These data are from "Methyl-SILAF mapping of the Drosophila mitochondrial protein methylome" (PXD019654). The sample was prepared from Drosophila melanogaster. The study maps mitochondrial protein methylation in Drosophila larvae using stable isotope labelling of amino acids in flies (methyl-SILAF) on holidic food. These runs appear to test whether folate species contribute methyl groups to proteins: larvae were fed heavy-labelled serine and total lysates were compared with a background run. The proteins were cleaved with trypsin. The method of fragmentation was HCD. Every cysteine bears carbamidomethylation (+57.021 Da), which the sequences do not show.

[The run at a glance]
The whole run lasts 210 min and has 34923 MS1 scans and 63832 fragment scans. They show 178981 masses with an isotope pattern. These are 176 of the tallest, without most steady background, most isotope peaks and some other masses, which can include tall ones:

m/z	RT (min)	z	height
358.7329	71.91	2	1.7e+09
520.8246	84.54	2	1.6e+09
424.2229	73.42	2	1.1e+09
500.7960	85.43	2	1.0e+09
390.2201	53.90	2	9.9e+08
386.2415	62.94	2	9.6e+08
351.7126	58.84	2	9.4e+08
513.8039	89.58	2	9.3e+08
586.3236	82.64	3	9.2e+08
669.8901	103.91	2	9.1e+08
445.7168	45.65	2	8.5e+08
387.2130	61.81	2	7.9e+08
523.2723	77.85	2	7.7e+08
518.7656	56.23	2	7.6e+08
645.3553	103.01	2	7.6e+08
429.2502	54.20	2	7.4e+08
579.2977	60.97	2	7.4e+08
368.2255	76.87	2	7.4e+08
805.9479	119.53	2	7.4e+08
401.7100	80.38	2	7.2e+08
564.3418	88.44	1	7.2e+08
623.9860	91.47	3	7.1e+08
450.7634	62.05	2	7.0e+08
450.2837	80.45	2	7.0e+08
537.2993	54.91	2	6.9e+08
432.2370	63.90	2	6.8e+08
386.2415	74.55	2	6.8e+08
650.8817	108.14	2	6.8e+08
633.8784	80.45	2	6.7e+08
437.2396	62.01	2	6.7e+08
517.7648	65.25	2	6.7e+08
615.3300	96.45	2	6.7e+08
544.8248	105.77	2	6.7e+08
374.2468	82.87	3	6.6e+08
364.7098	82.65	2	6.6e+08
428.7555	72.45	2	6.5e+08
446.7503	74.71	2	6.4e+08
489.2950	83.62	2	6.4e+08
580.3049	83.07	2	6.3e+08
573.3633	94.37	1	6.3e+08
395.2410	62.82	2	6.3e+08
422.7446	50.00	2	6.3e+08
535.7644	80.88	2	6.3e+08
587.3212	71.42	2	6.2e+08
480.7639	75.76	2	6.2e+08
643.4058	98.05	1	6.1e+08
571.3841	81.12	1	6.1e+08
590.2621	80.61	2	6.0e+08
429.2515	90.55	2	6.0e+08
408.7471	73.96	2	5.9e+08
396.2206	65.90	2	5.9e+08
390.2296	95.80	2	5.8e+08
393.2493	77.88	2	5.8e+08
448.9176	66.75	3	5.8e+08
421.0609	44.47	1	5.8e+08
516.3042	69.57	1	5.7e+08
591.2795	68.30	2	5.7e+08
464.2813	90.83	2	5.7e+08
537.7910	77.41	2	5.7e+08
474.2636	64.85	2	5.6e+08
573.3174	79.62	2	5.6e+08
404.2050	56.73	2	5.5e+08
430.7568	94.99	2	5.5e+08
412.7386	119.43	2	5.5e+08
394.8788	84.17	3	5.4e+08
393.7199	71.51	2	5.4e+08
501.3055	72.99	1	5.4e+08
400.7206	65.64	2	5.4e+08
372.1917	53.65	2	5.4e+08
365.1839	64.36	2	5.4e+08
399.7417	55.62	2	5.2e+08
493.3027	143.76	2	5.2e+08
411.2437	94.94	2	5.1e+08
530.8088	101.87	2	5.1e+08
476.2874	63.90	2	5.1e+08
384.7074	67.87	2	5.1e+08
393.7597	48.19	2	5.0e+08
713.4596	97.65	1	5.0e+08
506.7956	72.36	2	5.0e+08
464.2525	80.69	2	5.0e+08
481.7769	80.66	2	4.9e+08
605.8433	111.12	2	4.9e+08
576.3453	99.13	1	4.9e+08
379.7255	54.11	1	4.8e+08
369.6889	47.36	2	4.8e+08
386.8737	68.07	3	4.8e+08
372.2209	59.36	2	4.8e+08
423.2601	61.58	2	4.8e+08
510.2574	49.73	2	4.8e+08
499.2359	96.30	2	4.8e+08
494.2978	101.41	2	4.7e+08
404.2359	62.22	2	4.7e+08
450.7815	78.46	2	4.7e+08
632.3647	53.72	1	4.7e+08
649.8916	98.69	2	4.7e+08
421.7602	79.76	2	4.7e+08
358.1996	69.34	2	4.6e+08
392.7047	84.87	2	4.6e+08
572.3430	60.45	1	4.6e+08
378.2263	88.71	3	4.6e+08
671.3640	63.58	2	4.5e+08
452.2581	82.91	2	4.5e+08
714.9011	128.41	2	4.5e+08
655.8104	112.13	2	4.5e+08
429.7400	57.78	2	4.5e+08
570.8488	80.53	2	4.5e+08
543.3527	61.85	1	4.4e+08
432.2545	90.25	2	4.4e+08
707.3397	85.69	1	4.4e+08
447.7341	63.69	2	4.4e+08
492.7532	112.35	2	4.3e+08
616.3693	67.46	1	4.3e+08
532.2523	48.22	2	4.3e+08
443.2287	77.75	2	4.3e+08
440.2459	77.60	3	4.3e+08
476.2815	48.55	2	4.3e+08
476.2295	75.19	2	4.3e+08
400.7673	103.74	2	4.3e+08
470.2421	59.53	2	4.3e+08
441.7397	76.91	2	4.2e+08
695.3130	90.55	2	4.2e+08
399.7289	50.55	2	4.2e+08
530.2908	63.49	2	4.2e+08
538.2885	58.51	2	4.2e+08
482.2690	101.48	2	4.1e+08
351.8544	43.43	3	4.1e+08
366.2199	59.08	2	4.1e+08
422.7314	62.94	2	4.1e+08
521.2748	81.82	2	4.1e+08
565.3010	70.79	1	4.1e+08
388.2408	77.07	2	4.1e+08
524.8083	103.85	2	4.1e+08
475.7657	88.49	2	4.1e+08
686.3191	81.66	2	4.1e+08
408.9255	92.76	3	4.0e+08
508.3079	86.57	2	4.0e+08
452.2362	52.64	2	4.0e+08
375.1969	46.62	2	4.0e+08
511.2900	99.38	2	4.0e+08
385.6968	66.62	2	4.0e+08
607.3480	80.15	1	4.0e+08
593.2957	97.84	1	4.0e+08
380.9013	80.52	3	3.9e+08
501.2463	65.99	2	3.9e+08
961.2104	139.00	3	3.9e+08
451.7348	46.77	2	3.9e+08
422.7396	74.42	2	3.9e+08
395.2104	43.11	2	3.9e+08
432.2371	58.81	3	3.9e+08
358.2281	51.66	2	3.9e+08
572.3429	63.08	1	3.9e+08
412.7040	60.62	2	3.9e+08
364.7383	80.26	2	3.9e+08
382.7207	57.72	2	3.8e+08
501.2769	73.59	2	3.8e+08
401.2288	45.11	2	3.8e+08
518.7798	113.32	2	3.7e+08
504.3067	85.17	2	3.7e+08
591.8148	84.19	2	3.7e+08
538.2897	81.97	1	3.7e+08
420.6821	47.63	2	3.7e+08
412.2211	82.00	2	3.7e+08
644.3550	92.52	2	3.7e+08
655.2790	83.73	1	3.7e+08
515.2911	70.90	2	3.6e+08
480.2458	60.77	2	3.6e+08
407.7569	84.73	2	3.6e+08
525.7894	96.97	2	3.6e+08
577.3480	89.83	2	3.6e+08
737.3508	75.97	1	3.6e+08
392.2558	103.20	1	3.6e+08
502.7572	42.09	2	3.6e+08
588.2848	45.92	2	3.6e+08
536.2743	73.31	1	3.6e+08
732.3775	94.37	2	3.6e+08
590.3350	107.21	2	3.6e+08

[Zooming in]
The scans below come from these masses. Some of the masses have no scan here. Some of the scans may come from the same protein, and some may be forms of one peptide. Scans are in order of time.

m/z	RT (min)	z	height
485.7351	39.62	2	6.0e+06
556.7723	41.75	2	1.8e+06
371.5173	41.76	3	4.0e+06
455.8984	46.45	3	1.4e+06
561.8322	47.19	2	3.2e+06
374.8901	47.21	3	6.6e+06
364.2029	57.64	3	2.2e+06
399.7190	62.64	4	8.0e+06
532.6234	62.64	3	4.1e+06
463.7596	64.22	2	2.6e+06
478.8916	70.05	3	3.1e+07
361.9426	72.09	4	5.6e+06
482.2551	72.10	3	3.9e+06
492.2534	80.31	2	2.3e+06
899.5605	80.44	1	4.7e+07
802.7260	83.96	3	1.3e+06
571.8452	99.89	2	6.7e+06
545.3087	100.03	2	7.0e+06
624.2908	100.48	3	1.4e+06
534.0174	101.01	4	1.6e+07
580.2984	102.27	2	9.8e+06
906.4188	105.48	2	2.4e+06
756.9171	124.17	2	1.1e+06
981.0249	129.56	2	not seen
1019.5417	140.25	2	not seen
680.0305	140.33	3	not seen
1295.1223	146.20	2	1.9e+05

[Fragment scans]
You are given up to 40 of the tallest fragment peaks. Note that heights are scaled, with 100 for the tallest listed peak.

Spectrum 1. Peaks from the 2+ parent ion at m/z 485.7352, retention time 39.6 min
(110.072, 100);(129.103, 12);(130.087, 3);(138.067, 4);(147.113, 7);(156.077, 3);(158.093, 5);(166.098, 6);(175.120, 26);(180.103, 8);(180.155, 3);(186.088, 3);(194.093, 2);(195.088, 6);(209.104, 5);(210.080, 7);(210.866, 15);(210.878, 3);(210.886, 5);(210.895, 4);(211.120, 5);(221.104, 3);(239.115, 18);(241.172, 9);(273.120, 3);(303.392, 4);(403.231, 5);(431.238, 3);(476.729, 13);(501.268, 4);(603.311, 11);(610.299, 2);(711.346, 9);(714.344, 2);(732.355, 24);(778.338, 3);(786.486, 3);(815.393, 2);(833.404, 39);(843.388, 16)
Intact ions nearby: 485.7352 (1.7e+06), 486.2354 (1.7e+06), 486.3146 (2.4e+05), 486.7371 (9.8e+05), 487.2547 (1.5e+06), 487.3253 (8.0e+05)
Matches:
1) HTEAEIDR	99%
Protein: 2-amino-3-ketobutyrate coenzyme A ligase, mitochondrial (Gcat, Q9VTN9)
Annotated peaks: 110.072 imm. H, 158.093 y(1)-NH3, 175.120 y(1), 211.120 a(2), 221.104 b(2)-H2O, 239.115 b(2), 273.120 y(2)-NH3, 403.231 y(3), 476.729 precursor-H2O++, 603.311 y(5), 714.344 y(6)-H2O, 732.355 y(6), 778.338 b(7)-H2O, 815.393 y(7)-H2O, 833.404 y(7)

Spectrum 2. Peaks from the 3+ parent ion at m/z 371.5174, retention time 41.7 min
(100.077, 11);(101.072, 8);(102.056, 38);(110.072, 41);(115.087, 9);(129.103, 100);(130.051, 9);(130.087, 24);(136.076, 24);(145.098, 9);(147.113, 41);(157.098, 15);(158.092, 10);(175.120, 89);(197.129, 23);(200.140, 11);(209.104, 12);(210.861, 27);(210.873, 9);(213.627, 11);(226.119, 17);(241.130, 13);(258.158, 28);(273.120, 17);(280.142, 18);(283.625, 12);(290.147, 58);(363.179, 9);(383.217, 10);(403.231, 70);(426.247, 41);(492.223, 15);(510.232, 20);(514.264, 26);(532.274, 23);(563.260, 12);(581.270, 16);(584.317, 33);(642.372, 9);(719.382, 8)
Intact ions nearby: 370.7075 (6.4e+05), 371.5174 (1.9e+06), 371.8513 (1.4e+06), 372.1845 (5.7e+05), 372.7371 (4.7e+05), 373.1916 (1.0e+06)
Matches:
1) AAHTEAEIDR	99%
Protein: 2-amino-3-ketobutyrate coenzyme A ligase, mitochondrial (Gcat, Q9VTN9)
Annotated peaks: 102.056 imm. E, 110.072 imm. H, 115.087 a(2), 158.092 y(1)-NH3, 175.120 y(1), 209.104 AH internal, 273.120 y(2)-NH3, 280.142 b(3), 290.147 y(2), 363.179 b(4)-H2O, 403.231 y(3), 492.223 b(5)-H2O, 510.232 b(5), 514.264 y(4)-H2O, 532.274 y(4), 563.260 b(6)-H2O, 581.270 b(6)

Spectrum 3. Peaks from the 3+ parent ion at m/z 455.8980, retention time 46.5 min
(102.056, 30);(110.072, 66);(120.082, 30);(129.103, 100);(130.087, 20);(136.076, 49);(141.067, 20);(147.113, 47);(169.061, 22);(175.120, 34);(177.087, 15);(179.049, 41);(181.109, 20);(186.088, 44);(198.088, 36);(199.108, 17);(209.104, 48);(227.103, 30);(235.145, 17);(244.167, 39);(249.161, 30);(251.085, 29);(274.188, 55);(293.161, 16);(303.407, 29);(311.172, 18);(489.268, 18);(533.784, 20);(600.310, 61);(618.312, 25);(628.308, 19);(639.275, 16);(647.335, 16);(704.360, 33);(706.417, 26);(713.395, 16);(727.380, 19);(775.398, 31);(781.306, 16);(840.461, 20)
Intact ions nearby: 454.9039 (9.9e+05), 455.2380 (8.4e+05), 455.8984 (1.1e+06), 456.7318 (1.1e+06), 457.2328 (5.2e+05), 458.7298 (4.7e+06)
Matches:
1) ANNPEIVEHSQK	99%
Protein: 2-amino-3-ketobutyrate coenzyme A ligase, mitochondrial (Gcat, Q9VTN9)
Annotated peaks: 102.056 imm. E, 110.072 imm. H, 129.103 y(1)-H2O, 130.087 y(1)-NH3, 147.113 y(1), 169.061 b(2)-NH3, 186.088 b(2), 533.784 y(9)++, 628.308 y(5), 727.380 y(6), 840.461 y(7)

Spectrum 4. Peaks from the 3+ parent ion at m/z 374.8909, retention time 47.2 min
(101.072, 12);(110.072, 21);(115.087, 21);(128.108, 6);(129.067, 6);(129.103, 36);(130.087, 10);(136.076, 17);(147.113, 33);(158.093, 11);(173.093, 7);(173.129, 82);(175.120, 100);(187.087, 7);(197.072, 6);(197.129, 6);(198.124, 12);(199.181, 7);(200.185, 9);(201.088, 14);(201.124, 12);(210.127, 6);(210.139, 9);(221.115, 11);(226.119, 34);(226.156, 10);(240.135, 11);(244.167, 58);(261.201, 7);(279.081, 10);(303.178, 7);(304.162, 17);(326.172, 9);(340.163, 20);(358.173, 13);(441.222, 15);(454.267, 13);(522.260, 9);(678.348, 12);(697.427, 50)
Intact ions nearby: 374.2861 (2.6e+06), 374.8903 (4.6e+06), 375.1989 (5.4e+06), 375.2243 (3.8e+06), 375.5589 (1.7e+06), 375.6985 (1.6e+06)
Matches:
1) TVPQPVEKPK	90%
Protein: Large ribosomal subunit protein mL49 (mRpL49, Q9VYI3)
Annotated peaks: 101.072 imm. Q, 129.103 y(1)-H2O, 130.087 y(1)-NH3, 147.113 y(1), 173.129 a(2), 201.124 b(2), 226.156 y(2)-H2O, 244.167 y(2), 326.172 PVE internal, 454.267 PVEK internal, 697.427 y(6)

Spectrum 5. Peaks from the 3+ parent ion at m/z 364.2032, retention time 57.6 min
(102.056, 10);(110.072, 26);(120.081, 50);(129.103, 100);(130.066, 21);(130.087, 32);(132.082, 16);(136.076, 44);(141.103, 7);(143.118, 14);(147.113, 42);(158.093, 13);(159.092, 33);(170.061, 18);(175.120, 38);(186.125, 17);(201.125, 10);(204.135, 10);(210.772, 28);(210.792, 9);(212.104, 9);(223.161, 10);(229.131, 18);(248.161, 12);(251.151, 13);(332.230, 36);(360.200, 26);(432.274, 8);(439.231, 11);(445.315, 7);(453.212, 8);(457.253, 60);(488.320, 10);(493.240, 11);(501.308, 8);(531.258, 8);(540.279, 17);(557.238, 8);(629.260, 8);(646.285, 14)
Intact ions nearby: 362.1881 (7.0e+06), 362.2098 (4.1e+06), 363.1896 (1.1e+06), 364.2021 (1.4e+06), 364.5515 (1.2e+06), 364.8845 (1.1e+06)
Matches:
1) KWTDDLGKK	99%
Protein: Large ribosomal subunit protein uL3 (RpL3, O16797)
Annotated peaks: 129.103 y(1)-H2O, 130.087 y(1)-NH3, 147.113 y(1), 158.093 b(2)++, 159.092 imm. W, 223.161 y(4)++, 332.230 y(3), 445.315 y(4), 531.258 b(4), 629.260 b(5)-NH3, 646.285 b(5)

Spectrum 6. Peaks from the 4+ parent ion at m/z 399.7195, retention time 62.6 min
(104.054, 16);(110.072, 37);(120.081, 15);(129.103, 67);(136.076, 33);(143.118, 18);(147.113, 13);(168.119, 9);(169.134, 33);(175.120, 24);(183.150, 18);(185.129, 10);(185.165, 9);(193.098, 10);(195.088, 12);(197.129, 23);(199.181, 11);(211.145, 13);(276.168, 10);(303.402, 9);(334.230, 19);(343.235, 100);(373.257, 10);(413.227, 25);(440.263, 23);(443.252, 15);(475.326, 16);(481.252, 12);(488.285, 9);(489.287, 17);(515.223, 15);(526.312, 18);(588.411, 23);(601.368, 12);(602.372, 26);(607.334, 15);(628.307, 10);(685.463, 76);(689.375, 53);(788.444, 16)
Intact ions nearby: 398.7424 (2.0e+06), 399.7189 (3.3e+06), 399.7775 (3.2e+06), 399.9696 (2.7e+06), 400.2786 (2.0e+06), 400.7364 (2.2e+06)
Matches:
1) TKNHMVPVYLHTR	99%
Protein: Large ribosomal subunit protein mL49 (mRpL49, Q9VYI3)
Annotated peaks: 104.054 imm. M, 110.072 imm. H, 136.076 imm. Y, 175.120 y(1), 276.168 y(2), 413.227 y(3), 443.252 y(7)++, 481.252 b(4), 526.312 y(4), 689.375 y(5), 788.444 y(6)

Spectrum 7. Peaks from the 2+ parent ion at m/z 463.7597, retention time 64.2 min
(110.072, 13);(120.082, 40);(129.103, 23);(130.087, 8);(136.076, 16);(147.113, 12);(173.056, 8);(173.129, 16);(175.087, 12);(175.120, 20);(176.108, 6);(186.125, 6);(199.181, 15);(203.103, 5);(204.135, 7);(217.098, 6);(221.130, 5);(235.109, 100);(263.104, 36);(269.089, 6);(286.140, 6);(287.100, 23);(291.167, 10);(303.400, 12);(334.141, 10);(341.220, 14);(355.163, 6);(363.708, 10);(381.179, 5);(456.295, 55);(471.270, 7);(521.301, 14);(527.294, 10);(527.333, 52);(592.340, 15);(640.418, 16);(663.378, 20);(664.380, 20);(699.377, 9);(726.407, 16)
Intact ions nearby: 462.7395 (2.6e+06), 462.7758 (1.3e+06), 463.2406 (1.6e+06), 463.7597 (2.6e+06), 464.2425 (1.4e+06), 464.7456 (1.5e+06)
Matches:
1) DGNIAPLAR	99%
Protein: 2-amino-3-ketobutyrate coenzyme A ligase, mitochondrial (Gcat, Q9VTN9)
Annotated peaks: 173.056 b(2), 175.120 y(1), 269.089 b(3)-H2O, 287.100 b(3), 456.295 y(4), 527.333 y(5), 640.418 y(6)

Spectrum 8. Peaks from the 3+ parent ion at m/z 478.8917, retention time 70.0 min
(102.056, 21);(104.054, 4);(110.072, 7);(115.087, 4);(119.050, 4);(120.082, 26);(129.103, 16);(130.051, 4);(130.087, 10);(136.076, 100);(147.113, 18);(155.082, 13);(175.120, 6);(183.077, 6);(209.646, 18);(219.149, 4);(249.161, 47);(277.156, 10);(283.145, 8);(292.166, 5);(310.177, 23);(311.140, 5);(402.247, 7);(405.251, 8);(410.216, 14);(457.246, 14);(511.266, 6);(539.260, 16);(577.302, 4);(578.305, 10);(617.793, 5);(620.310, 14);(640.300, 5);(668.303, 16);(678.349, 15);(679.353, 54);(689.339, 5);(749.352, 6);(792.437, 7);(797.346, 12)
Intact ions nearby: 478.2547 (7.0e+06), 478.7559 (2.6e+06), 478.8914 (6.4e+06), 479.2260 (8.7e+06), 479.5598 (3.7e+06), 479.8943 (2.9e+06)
Matches: none found

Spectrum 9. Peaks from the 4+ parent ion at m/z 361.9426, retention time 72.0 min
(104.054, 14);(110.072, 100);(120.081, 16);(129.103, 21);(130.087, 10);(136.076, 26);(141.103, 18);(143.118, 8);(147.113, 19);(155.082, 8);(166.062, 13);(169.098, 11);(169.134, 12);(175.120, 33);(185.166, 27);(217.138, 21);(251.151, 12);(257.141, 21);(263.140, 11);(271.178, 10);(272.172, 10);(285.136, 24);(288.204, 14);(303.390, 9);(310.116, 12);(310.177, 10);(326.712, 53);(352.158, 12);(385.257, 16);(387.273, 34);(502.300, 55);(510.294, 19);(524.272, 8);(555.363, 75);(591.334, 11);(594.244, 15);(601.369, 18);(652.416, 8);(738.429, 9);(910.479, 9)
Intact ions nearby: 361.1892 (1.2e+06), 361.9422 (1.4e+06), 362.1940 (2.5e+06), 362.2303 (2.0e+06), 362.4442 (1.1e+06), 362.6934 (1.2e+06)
Matches:
1) IHFHGDHVDVLR	99%
Protein: Large ribosomal subunit protein mL49 (mRpL49, Q9VYI3)
Annotated peaks: 110.072 imm. H, 120.081 imm. F, 175.120 y(1), 251.151 b(2), 271.178 y(2)-NH3, 288.204 y(2), 310.116 HGD internal, 387.273 y(3), 502.300 y(4), 524.272 y(9)++, 601.369 y(5), 738.429 y(6), 910.479 y(8)

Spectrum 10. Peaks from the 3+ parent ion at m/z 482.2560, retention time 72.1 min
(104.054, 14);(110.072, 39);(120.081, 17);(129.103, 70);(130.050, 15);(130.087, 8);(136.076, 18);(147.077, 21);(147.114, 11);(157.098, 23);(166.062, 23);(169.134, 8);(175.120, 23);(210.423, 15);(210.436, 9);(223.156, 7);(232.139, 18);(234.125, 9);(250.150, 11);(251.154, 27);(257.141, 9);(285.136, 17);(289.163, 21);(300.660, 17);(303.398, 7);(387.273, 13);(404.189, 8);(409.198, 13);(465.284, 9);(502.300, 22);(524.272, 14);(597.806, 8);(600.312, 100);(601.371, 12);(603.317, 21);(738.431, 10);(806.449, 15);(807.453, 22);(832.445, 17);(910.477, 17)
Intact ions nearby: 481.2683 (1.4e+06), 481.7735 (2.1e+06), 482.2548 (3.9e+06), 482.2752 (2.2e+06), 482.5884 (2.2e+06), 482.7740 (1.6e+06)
Same neutral mass as scan 9, in a different charge state and at about the same time. Recurring here: scan 9's b(2), y(1), y(3), y(4), y(5), y(6), y(8) and y(9)++.
Matches:
1) IHFHGDHVDVLR	99%
Protein: Large ribosomal subunit protein mL49 (mRpL49, Q9VYI3)
Annotated peaks: 110.072 imm. H, 120.081 imm. F, 175.120 y(1), 223.156 a(2), 251.154 b(2), 387.273 y(3), 502.300 y(4), 524.272 y(9)++, 597.806 y(10)++, 601.371 y(5), 738.431 y(6), 910.477 y(8)

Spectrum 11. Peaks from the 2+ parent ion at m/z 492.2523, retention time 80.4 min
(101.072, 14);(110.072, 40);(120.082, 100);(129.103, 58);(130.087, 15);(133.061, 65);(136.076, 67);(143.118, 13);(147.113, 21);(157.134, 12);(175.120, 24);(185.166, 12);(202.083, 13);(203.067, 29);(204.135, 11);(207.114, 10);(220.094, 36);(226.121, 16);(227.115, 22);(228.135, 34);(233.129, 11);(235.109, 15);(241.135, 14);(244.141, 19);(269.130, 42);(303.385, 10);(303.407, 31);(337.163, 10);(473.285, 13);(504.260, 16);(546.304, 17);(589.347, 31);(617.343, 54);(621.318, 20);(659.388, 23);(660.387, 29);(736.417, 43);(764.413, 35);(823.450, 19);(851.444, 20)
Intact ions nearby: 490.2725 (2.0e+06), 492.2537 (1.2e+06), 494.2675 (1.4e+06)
Matches:
1) SRPYLFSN	99%
Protein: 2-amino-3-ketobutyrate coenzyme A ligase, mitochondrial (Gcat, Q9VTN9)
Annotated peaks: 120.082 imm. F, 133.061 y(1), 136.076 imm. Y, 202.083 y(2)-H2O, 203.067 y(2)-NH3, 207.114 FS-CO internal, 220.094 y(2), 227.115 b(2)-NH3, 235.109 FS internal, 244.141 b(2), 504.260 b(4), 589.347 a(5), 617.343 b(5), 736.417 a(6), 764.413 b(6), 823.450 a(7), 851.444 b(7)

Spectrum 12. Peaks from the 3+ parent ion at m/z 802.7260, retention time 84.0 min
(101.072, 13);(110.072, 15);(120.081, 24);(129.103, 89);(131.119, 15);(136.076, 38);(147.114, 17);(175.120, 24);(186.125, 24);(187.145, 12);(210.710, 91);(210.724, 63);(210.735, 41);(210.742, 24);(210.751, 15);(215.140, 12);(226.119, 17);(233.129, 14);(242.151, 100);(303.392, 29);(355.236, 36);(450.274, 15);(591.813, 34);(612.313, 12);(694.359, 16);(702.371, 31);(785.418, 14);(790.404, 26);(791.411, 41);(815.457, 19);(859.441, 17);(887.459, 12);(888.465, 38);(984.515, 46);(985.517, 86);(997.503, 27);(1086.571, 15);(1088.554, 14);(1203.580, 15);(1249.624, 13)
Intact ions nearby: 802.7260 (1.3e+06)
Matches:
1) YPSGWQPQKEDGSELGYHVAR via the M+2 peak	85%
Protein: Large ribosomal subunit protein mL49 (mRpL49, Q9VYI3)
Annotated peaks: 101.072 imm. Q, 110.072 imm. H, 136.076 imm. Y, 175.120 y(1), 233.129 a(2), 702.371 y(6), 815.457 y(7), 1088.554 y(10), 1203.580 y(11)

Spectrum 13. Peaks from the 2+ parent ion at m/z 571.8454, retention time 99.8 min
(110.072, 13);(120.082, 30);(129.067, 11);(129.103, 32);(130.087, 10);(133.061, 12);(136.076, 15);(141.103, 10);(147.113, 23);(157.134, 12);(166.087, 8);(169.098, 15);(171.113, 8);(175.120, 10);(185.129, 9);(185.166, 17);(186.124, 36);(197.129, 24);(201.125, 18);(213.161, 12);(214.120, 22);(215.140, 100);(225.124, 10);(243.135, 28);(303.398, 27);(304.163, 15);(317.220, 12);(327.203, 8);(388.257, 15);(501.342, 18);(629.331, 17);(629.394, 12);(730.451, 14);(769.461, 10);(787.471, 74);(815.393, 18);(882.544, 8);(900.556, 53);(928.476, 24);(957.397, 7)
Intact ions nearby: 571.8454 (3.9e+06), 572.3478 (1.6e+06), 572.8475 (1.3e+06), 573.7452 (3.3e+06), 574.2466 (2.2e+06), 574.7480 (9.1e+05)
Matches:
1) EILGTQLAGIK	99%
Protein: 2-amino-3-ketobutyrate coenzyme A ligase, mitochondrial (Gcat, Q9VTN9)
Annotated peaks: 129.067 AG internal, 129.103 y(1)-H2O, 130.087 y(1)-NH3, 147.113 y(1), 157.134 LA-CO internal, 171.113 LG internal, 185.129 LA internal, 215.140 a(2), 225.124 b(2)-H2O, 243.135 b(2), 317.220 y(3), 388.257 y(4), 501.342 y(5), 730.451 y(7), 769.461 y(8)-H2O, 787.471 y(8), 882.544 y(9)-H2O, 900.556 y(9)

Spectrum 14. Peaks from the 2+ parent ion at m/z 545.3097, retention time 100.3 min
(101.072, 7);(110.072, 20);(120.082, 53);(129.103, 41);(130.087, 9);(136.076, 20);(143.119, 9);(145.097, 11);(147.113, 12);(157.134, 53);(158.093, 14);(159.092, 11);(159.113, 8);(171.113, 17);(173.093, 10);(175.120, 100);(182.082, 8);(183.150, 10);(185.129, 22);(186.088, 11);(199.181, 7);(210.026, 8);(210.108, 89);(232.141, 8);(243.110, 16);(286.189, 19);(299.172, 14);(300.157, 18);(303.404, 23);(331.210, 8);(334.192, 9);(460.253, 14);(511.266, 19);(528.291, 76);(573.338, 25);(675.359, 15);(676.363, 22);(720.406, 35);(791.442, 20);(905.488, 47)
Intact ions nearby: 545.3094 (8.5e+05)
Matches:
1) AINAFIEVGR	99%
Protein: 2-amino-3-ketobutyrate coenzyme A ligase, mitochondrial (Gcat, Q9VTN9)
Annotated peaks: 120.082 imm. F, 157.134 a(2), 158.093 y(1)-NH3, 175.120 y(1), 185.129 b(2), 186.088 NA internal, 232.141 y(2), 299.172 b(3), 331.210 y(3), 460.253 y(4), 573.338 y(5), 720.406 y(6), 791.442 y(7), 905.488 y(8)

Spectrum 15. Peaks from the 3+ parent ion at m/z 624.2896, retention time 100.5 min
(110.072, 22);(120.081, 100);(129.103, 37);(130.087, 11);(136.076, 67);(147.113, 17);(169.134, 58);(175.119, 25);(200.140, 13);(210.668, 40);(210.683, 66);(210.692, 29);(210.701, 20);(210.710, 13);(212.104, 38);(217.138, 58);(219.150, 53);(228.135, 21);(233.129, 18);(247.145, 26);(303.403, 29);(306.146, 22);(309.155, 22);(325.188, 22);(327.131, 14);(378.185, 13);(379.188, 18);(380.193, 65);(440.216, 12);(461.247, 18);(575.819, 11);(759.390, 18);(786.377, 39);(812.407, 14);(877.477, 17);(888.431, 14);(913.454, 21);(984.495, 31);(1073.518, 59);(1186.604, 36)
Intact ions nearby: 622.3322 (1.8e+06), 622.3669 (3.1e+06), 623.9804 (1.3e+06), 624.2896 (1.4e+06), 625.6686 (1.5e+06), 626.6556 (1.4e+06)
Matches:
1) VFVDECHATGFFGATGR	90%
Protein: 2-amino-3-ketobutyrate coenzyme A ligase, mitochondrial (Gcat, Q9VTN9)
Annotated peaks: 110.072 imm. H, 120.081 imm. F, 175.119 y(1), 219.150 a(2), 247.145 b(2), 306.146 TGF internal, 812.407 y(8), 913.454 y(9), 984.495 y(10)

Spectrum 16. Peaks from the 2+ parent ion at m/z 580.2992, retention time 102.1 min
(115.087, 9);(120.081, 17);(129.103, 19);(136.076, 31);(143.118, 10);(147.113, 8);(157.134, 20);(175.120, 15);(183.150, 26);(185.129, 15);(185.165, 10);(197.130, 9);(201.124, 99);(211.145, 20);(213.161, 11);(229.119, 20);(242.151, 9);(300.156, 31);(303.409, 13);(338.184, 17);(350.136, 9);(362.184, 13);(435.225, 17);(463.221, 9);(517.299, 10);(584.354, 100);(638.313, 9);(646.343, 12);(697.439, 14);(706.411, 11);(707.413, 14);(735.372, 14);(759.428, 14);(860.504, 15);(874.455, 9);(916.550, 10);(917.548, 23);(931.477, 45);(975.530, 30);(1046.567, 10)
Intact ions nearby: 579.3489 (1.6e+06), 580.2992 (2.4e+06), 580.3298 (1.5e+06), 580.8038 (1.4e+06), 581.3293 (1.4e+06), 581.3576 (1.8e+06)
Matches:
1) DLGDLEEQLK	99%
Protein: 2-amino-3-ketobutyrate coenzyme A ligase, mitochondrial (Gcat, Q9VTN9)
Annotated peaks: 129.103 y(1)-H2O, 147.113 y(1), 201.124 a(2), 229.119 b(2), 517.299 y(4), 646.343 y(5), 759.428 y(6), 874.455 y(7), 931.477 y(8)
Probable second peptide in the scan: LADYIPQLAR [z=2] - 175.120 y(1), 185.129 b(2), 300.156 b(3), 463.221 b(4), 584.354 y(5), 697.439 y(6), 860.504 y(7), 975.530 y(8), 1046.567 y(9)

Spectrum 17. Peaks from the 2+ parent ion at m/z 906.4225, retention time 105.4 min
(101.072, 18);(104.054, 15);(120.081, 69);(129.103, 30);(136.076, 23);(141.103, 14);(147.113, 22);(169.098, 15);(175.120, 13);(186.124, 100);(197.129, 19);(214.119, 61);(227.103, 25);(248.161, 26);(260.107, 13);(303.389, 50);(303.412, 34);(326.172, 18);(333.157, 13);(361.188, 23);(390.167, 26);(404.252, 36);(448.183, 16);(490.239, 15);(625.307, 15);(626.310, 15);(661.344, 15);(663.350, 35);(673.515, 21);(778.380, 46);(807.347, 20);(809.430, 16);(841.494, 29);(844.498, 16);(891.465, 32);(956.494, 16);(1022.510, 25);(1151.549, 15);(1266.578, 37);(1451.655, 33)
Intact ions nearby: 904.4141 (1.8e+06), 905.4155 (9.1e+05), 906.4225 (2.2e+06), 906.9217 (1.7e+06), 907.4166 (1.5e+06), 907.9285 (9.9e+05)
Matches:
1) NVFGQDEMIDCVGVTK	99%
Protein: Large ribosomal subunit protein uL3 (RpL3, O16797)
Annotated peaks: 101.072 imm. Q, 104.054 imm. M, 120.081 imm. F, 129.103 y(1)-H2O, 147.113 y(1), 186.124 a(2), 214.119 b(2), 248.161 y(2), 260.107 CV internal, 333.157 FGQ internal, 361.188 b(3), 404.252 y(4), 448.183 FGQD internal, 663.350 y(6), 778.380 y(7), 891.465 y(8), 1022.510 y(9), 1151.549 y(10), 1266.578 y(11), 1451.655 y(13)

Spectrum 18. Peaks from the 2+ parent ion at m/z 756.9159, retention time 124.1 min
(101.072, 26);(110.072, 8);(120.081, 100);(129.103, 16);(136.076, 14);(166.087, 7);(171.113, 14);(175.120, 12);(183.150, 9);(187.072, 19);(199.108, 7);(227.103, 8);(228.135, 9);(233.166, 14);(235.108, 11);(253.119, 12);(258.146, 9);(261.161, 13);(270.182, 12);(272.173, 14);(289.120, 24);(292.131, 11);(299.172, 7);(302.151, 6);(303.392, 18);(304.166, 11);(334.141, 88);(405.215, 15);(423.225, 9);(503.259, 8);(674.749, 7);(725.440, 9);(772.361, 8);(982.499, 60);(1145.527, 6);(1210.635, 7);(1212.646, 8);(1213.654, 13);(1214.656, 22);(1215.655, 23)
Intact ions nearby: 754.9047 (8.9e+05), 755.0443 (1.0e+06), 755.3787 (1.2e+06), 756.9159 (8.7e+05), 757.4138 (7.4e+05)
Matches:
1) LGVFLPIGPDAEQR via the M+1 peak	80%
Protein: Retinol-binding protein pinta (pinta, Q9VD09), if the peptide is right
Annotated peaks: 101.072 imm. Q, 120.081 imm. F, 171.113 b(2), 175.120 y(1), 270.182 b(3), 304.166 GVF internal, 503.259 y(4), 772.361 y(7), 982.499 y(9)

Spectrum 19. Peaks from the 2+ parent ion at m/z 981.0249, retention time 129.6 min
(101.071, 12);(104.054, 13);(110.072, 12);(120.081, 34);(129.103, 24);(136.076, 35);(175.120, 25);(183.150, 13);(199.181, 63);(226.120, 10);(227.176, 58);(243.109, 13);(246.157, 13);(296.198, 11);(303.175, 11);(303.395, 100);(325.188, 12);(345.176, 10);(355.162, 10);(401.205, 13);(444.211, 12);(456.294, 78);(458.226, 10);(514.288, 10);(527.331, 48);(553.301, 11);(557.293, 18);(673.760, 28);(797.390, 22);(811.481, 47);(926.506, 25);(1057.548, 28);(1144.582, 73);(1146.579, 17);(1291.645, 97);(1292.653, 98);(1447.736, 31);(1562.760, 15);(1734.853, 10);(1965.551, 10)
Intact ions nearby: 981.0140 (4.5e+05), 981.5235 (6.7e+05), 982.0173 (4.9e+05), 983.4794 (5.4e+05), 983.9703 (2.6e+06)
Compared with scan 7, this peptide measures about 1034.53 Da heavier. Recurring here: scan 7's y(1), y(4) and y(5).
Matches:
1) LIATDGVFSMDGNIAPLAR	90%
Protein: 2-amino-3-ketobutyrate coenzyme A ligase, mitochondrial (Gcat, Q9VTN9)
Annotated peaks: 104.054 imm. M, 120.081 imm. F, 175.120 y(1), 199.181 a(2), 227.176 b(2), 246.157 y(2), 401.205 IATD internal, 456.294 y(4), 514.288 b(5), 527.331 y(5), 553.301 b(6)-H2O, 811.481 y(8), 926.506 y(9), 1057.548 y(10), 1144.582 y(11), 1291.645 y(12), 1292.653 y(12) isotope, 1447.736 y(14), 1562.760 y(15), 1734.853 y(17)

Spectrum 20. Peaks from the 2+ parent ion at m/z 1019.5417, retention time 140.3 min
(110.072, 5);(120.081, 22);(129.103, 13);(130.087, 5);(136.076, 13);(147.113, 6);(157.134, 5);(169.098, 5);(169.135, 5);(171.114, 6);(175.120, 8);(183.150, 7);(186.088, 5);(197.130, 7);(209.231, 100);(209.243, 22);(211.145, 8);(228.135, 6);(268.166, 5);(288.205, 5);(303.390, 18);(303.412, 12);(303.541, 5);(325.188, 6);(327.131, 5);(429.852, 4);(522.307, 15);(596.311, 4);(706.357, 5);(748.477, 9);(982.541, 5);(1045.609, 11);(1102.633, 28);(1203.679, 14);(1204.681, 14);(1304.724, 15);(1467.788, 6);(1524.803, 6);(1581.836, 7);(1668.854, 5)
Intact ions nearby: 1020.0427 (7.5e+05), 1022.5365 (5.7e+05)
Matches:
1) ALGGASGGYTTGPAELISFLR	99%
Protein: 2-amino-3-ketobutyrate coenzyme A ligase, mitochondrial (Gcat, Q9VTN9)
Annotated peaks: 120.081 imm. F, 136.076 imm. Y, 157.134 a(2), 175.120 y(1), 186.088 GGA internal, 228.135 LGG internal, 288.205 y(2), 522.307 y(4), 748.477 y(6), 1045.609 y(9), 1102.633 y(10), 1203.679 y(11), 1204.681 y(11) isotope, 1304.724 y(12), 1467.788 y(13), 1524.803 y(14), 1581.836 y(15), 1668.854 y(16)

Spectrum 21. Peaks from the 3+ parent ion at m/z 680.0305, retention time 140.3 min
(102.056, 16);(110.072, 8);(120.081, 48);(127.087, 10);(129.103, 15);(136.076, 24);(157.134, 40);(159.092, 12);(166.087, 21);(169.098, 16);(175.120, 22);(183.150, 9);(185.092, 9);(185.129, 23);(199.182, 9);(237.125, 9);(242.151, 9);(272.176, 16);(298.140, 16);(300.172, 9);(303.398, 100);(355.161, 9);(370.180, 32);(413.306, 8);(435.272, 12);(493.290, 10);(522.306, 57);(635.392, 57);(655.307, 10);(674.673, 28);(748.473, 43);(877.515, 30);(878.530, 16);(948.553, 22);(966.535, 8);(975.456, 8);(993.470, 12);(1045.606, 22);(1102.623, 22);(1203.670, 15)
Same neutral mass as scan 20, at another charge and at about the same time. Shared peaks include scan 20's y(1), y(4), y(6), y(9), y(10) and y(11).
Matches:
1) ALGGASGGYTTGPAELISFLR	99%
Protein: 2-amino-3-ketobutyrate coenzyme A ligase, mitochondrial (Gcat, Q9VTN9)
Annotated peaks: 102.056 imm. E, 120.081 imm. F, 136.076 imm. Y, 157.134 a(2), 169.098 PA internal, 175.120 y(1), 185.129 b(2), 242.151 b(3), 298.140 PAE internal, 355.161 GPAE internal, 435.272 y(3), 522.306 y(4), 635.392 y(5), 748.473 y(6), 877.515 y(7), 948.553 y(8), 975.456 b(12)-H2O, 993.470 b(12), 1045.606 y(9), 1102.623 y(10), 1203.670 y(11)

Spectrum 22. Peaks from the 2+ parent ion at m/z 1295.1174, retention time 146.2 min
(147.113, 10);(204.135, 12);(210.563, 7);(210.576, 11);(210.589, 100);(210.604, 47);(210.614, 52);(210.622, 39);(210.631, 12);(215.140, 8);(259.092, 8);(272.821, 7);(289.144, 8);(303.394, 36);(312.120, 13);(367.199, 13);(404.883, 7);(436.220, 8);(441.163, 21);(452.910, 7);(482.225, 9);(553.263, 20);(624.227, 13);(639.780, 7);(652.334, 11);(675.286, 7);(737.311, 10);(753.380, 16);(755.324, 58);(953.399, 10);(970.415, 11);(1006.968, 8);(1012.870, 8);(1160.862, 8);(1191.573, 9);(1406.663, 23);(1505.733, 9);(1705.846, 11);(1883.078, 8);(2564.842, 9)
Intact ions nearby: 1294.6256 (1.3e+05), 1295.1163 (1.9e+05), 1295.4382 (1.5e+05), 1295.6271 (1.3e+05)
Matches: no peptide assigned

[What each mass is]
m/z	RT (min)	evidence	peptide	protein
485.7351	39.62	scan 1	HTEAEIDR	Gcat
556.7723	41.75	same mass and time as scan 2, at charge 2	AAHTEAEIDR	Gcat
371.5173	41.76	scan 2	AAHTEAEIDR	Gcat
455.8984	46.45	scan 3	ANNPEIVEHSQK	Gcat
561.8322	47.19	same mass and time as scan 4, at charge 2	TVPQPVEKPK	mRpL49
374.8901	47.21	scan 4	TVPQPVEKPK	mRpL49
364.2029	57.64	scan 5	KWTDDLGKK	RpL3
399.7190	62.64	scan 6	TKNHMVPVYLHTR	mRpL49
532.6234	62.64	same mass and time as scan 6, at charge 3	TKNHMVPVYLHTR	mRpL49
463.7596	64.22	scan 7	DGNIAPLAR	Gcat
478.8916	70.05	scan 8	unlabelled	-
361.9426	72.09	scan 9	IHFHGDHVDVLR	mRpL49
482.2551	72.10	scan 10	IHFHGDHVDVLR	mRpL49
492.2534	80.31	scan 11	SRPYLFSN	Gcat
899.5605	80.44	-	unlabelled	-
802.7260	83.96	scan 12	YPSGWQPQKEDGSELGYHVAR via the M+2 peak	mRpL49
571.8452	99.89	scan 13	EILGTQLAGIK	Gcat
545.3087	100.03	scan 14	AINAFIEVGR	Gcat
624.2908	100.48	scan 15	VFVDECHATGFFGATGR	Gcat
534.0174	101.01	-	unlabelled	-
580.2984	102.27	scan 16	DLGDLEEQLK	Gcat
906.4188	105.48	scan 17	NVFGQDEMIDCVGVTK	RpL3
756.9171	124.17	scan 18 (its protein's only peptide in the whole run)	LGVFLPIGPDAEQR via the M+1 peak (uncertain)	pinta, if the peptide is right (rests on one peptide)
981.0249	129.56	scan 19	LIATDGVFSMDGNIAPLAR	Gcat
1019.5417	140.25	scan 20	ALGGASGGYTTGPAELISFLR	Gcat
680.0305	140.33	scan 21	ALGGASGGYTTGPAELISFLR	Gcat
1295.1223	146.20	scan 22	unlabelled	-

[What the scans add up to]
- Scans 1, 2, 3, 7, 11, 13, 14, 15, 16, 19, 20 and 21: 11 peptides of 2-amino-3-ketobutyrate coenzyme A ligase, mitochondrial (Gcat, Q9VTN9). These scans cover residues 28-38, 78-89, 179-188, 196-214, 226-242, 264-284, 287-294 and 392-411 of its 417 residues.
- Scans 4, 6, 9, 10 and 12: 4 peptides of Large ribosomal subunit protein mL49 (mRpL49, Q9VYI3). These scans cover residues 69-112 and 160-171 of its 179 residues.
- Scans 5 and 17: 2 peptides of Large ribosomal subunit protein uL3 (RpL3, O16797). These scans cover residues 136-144 and 209-224 of its 416 residues.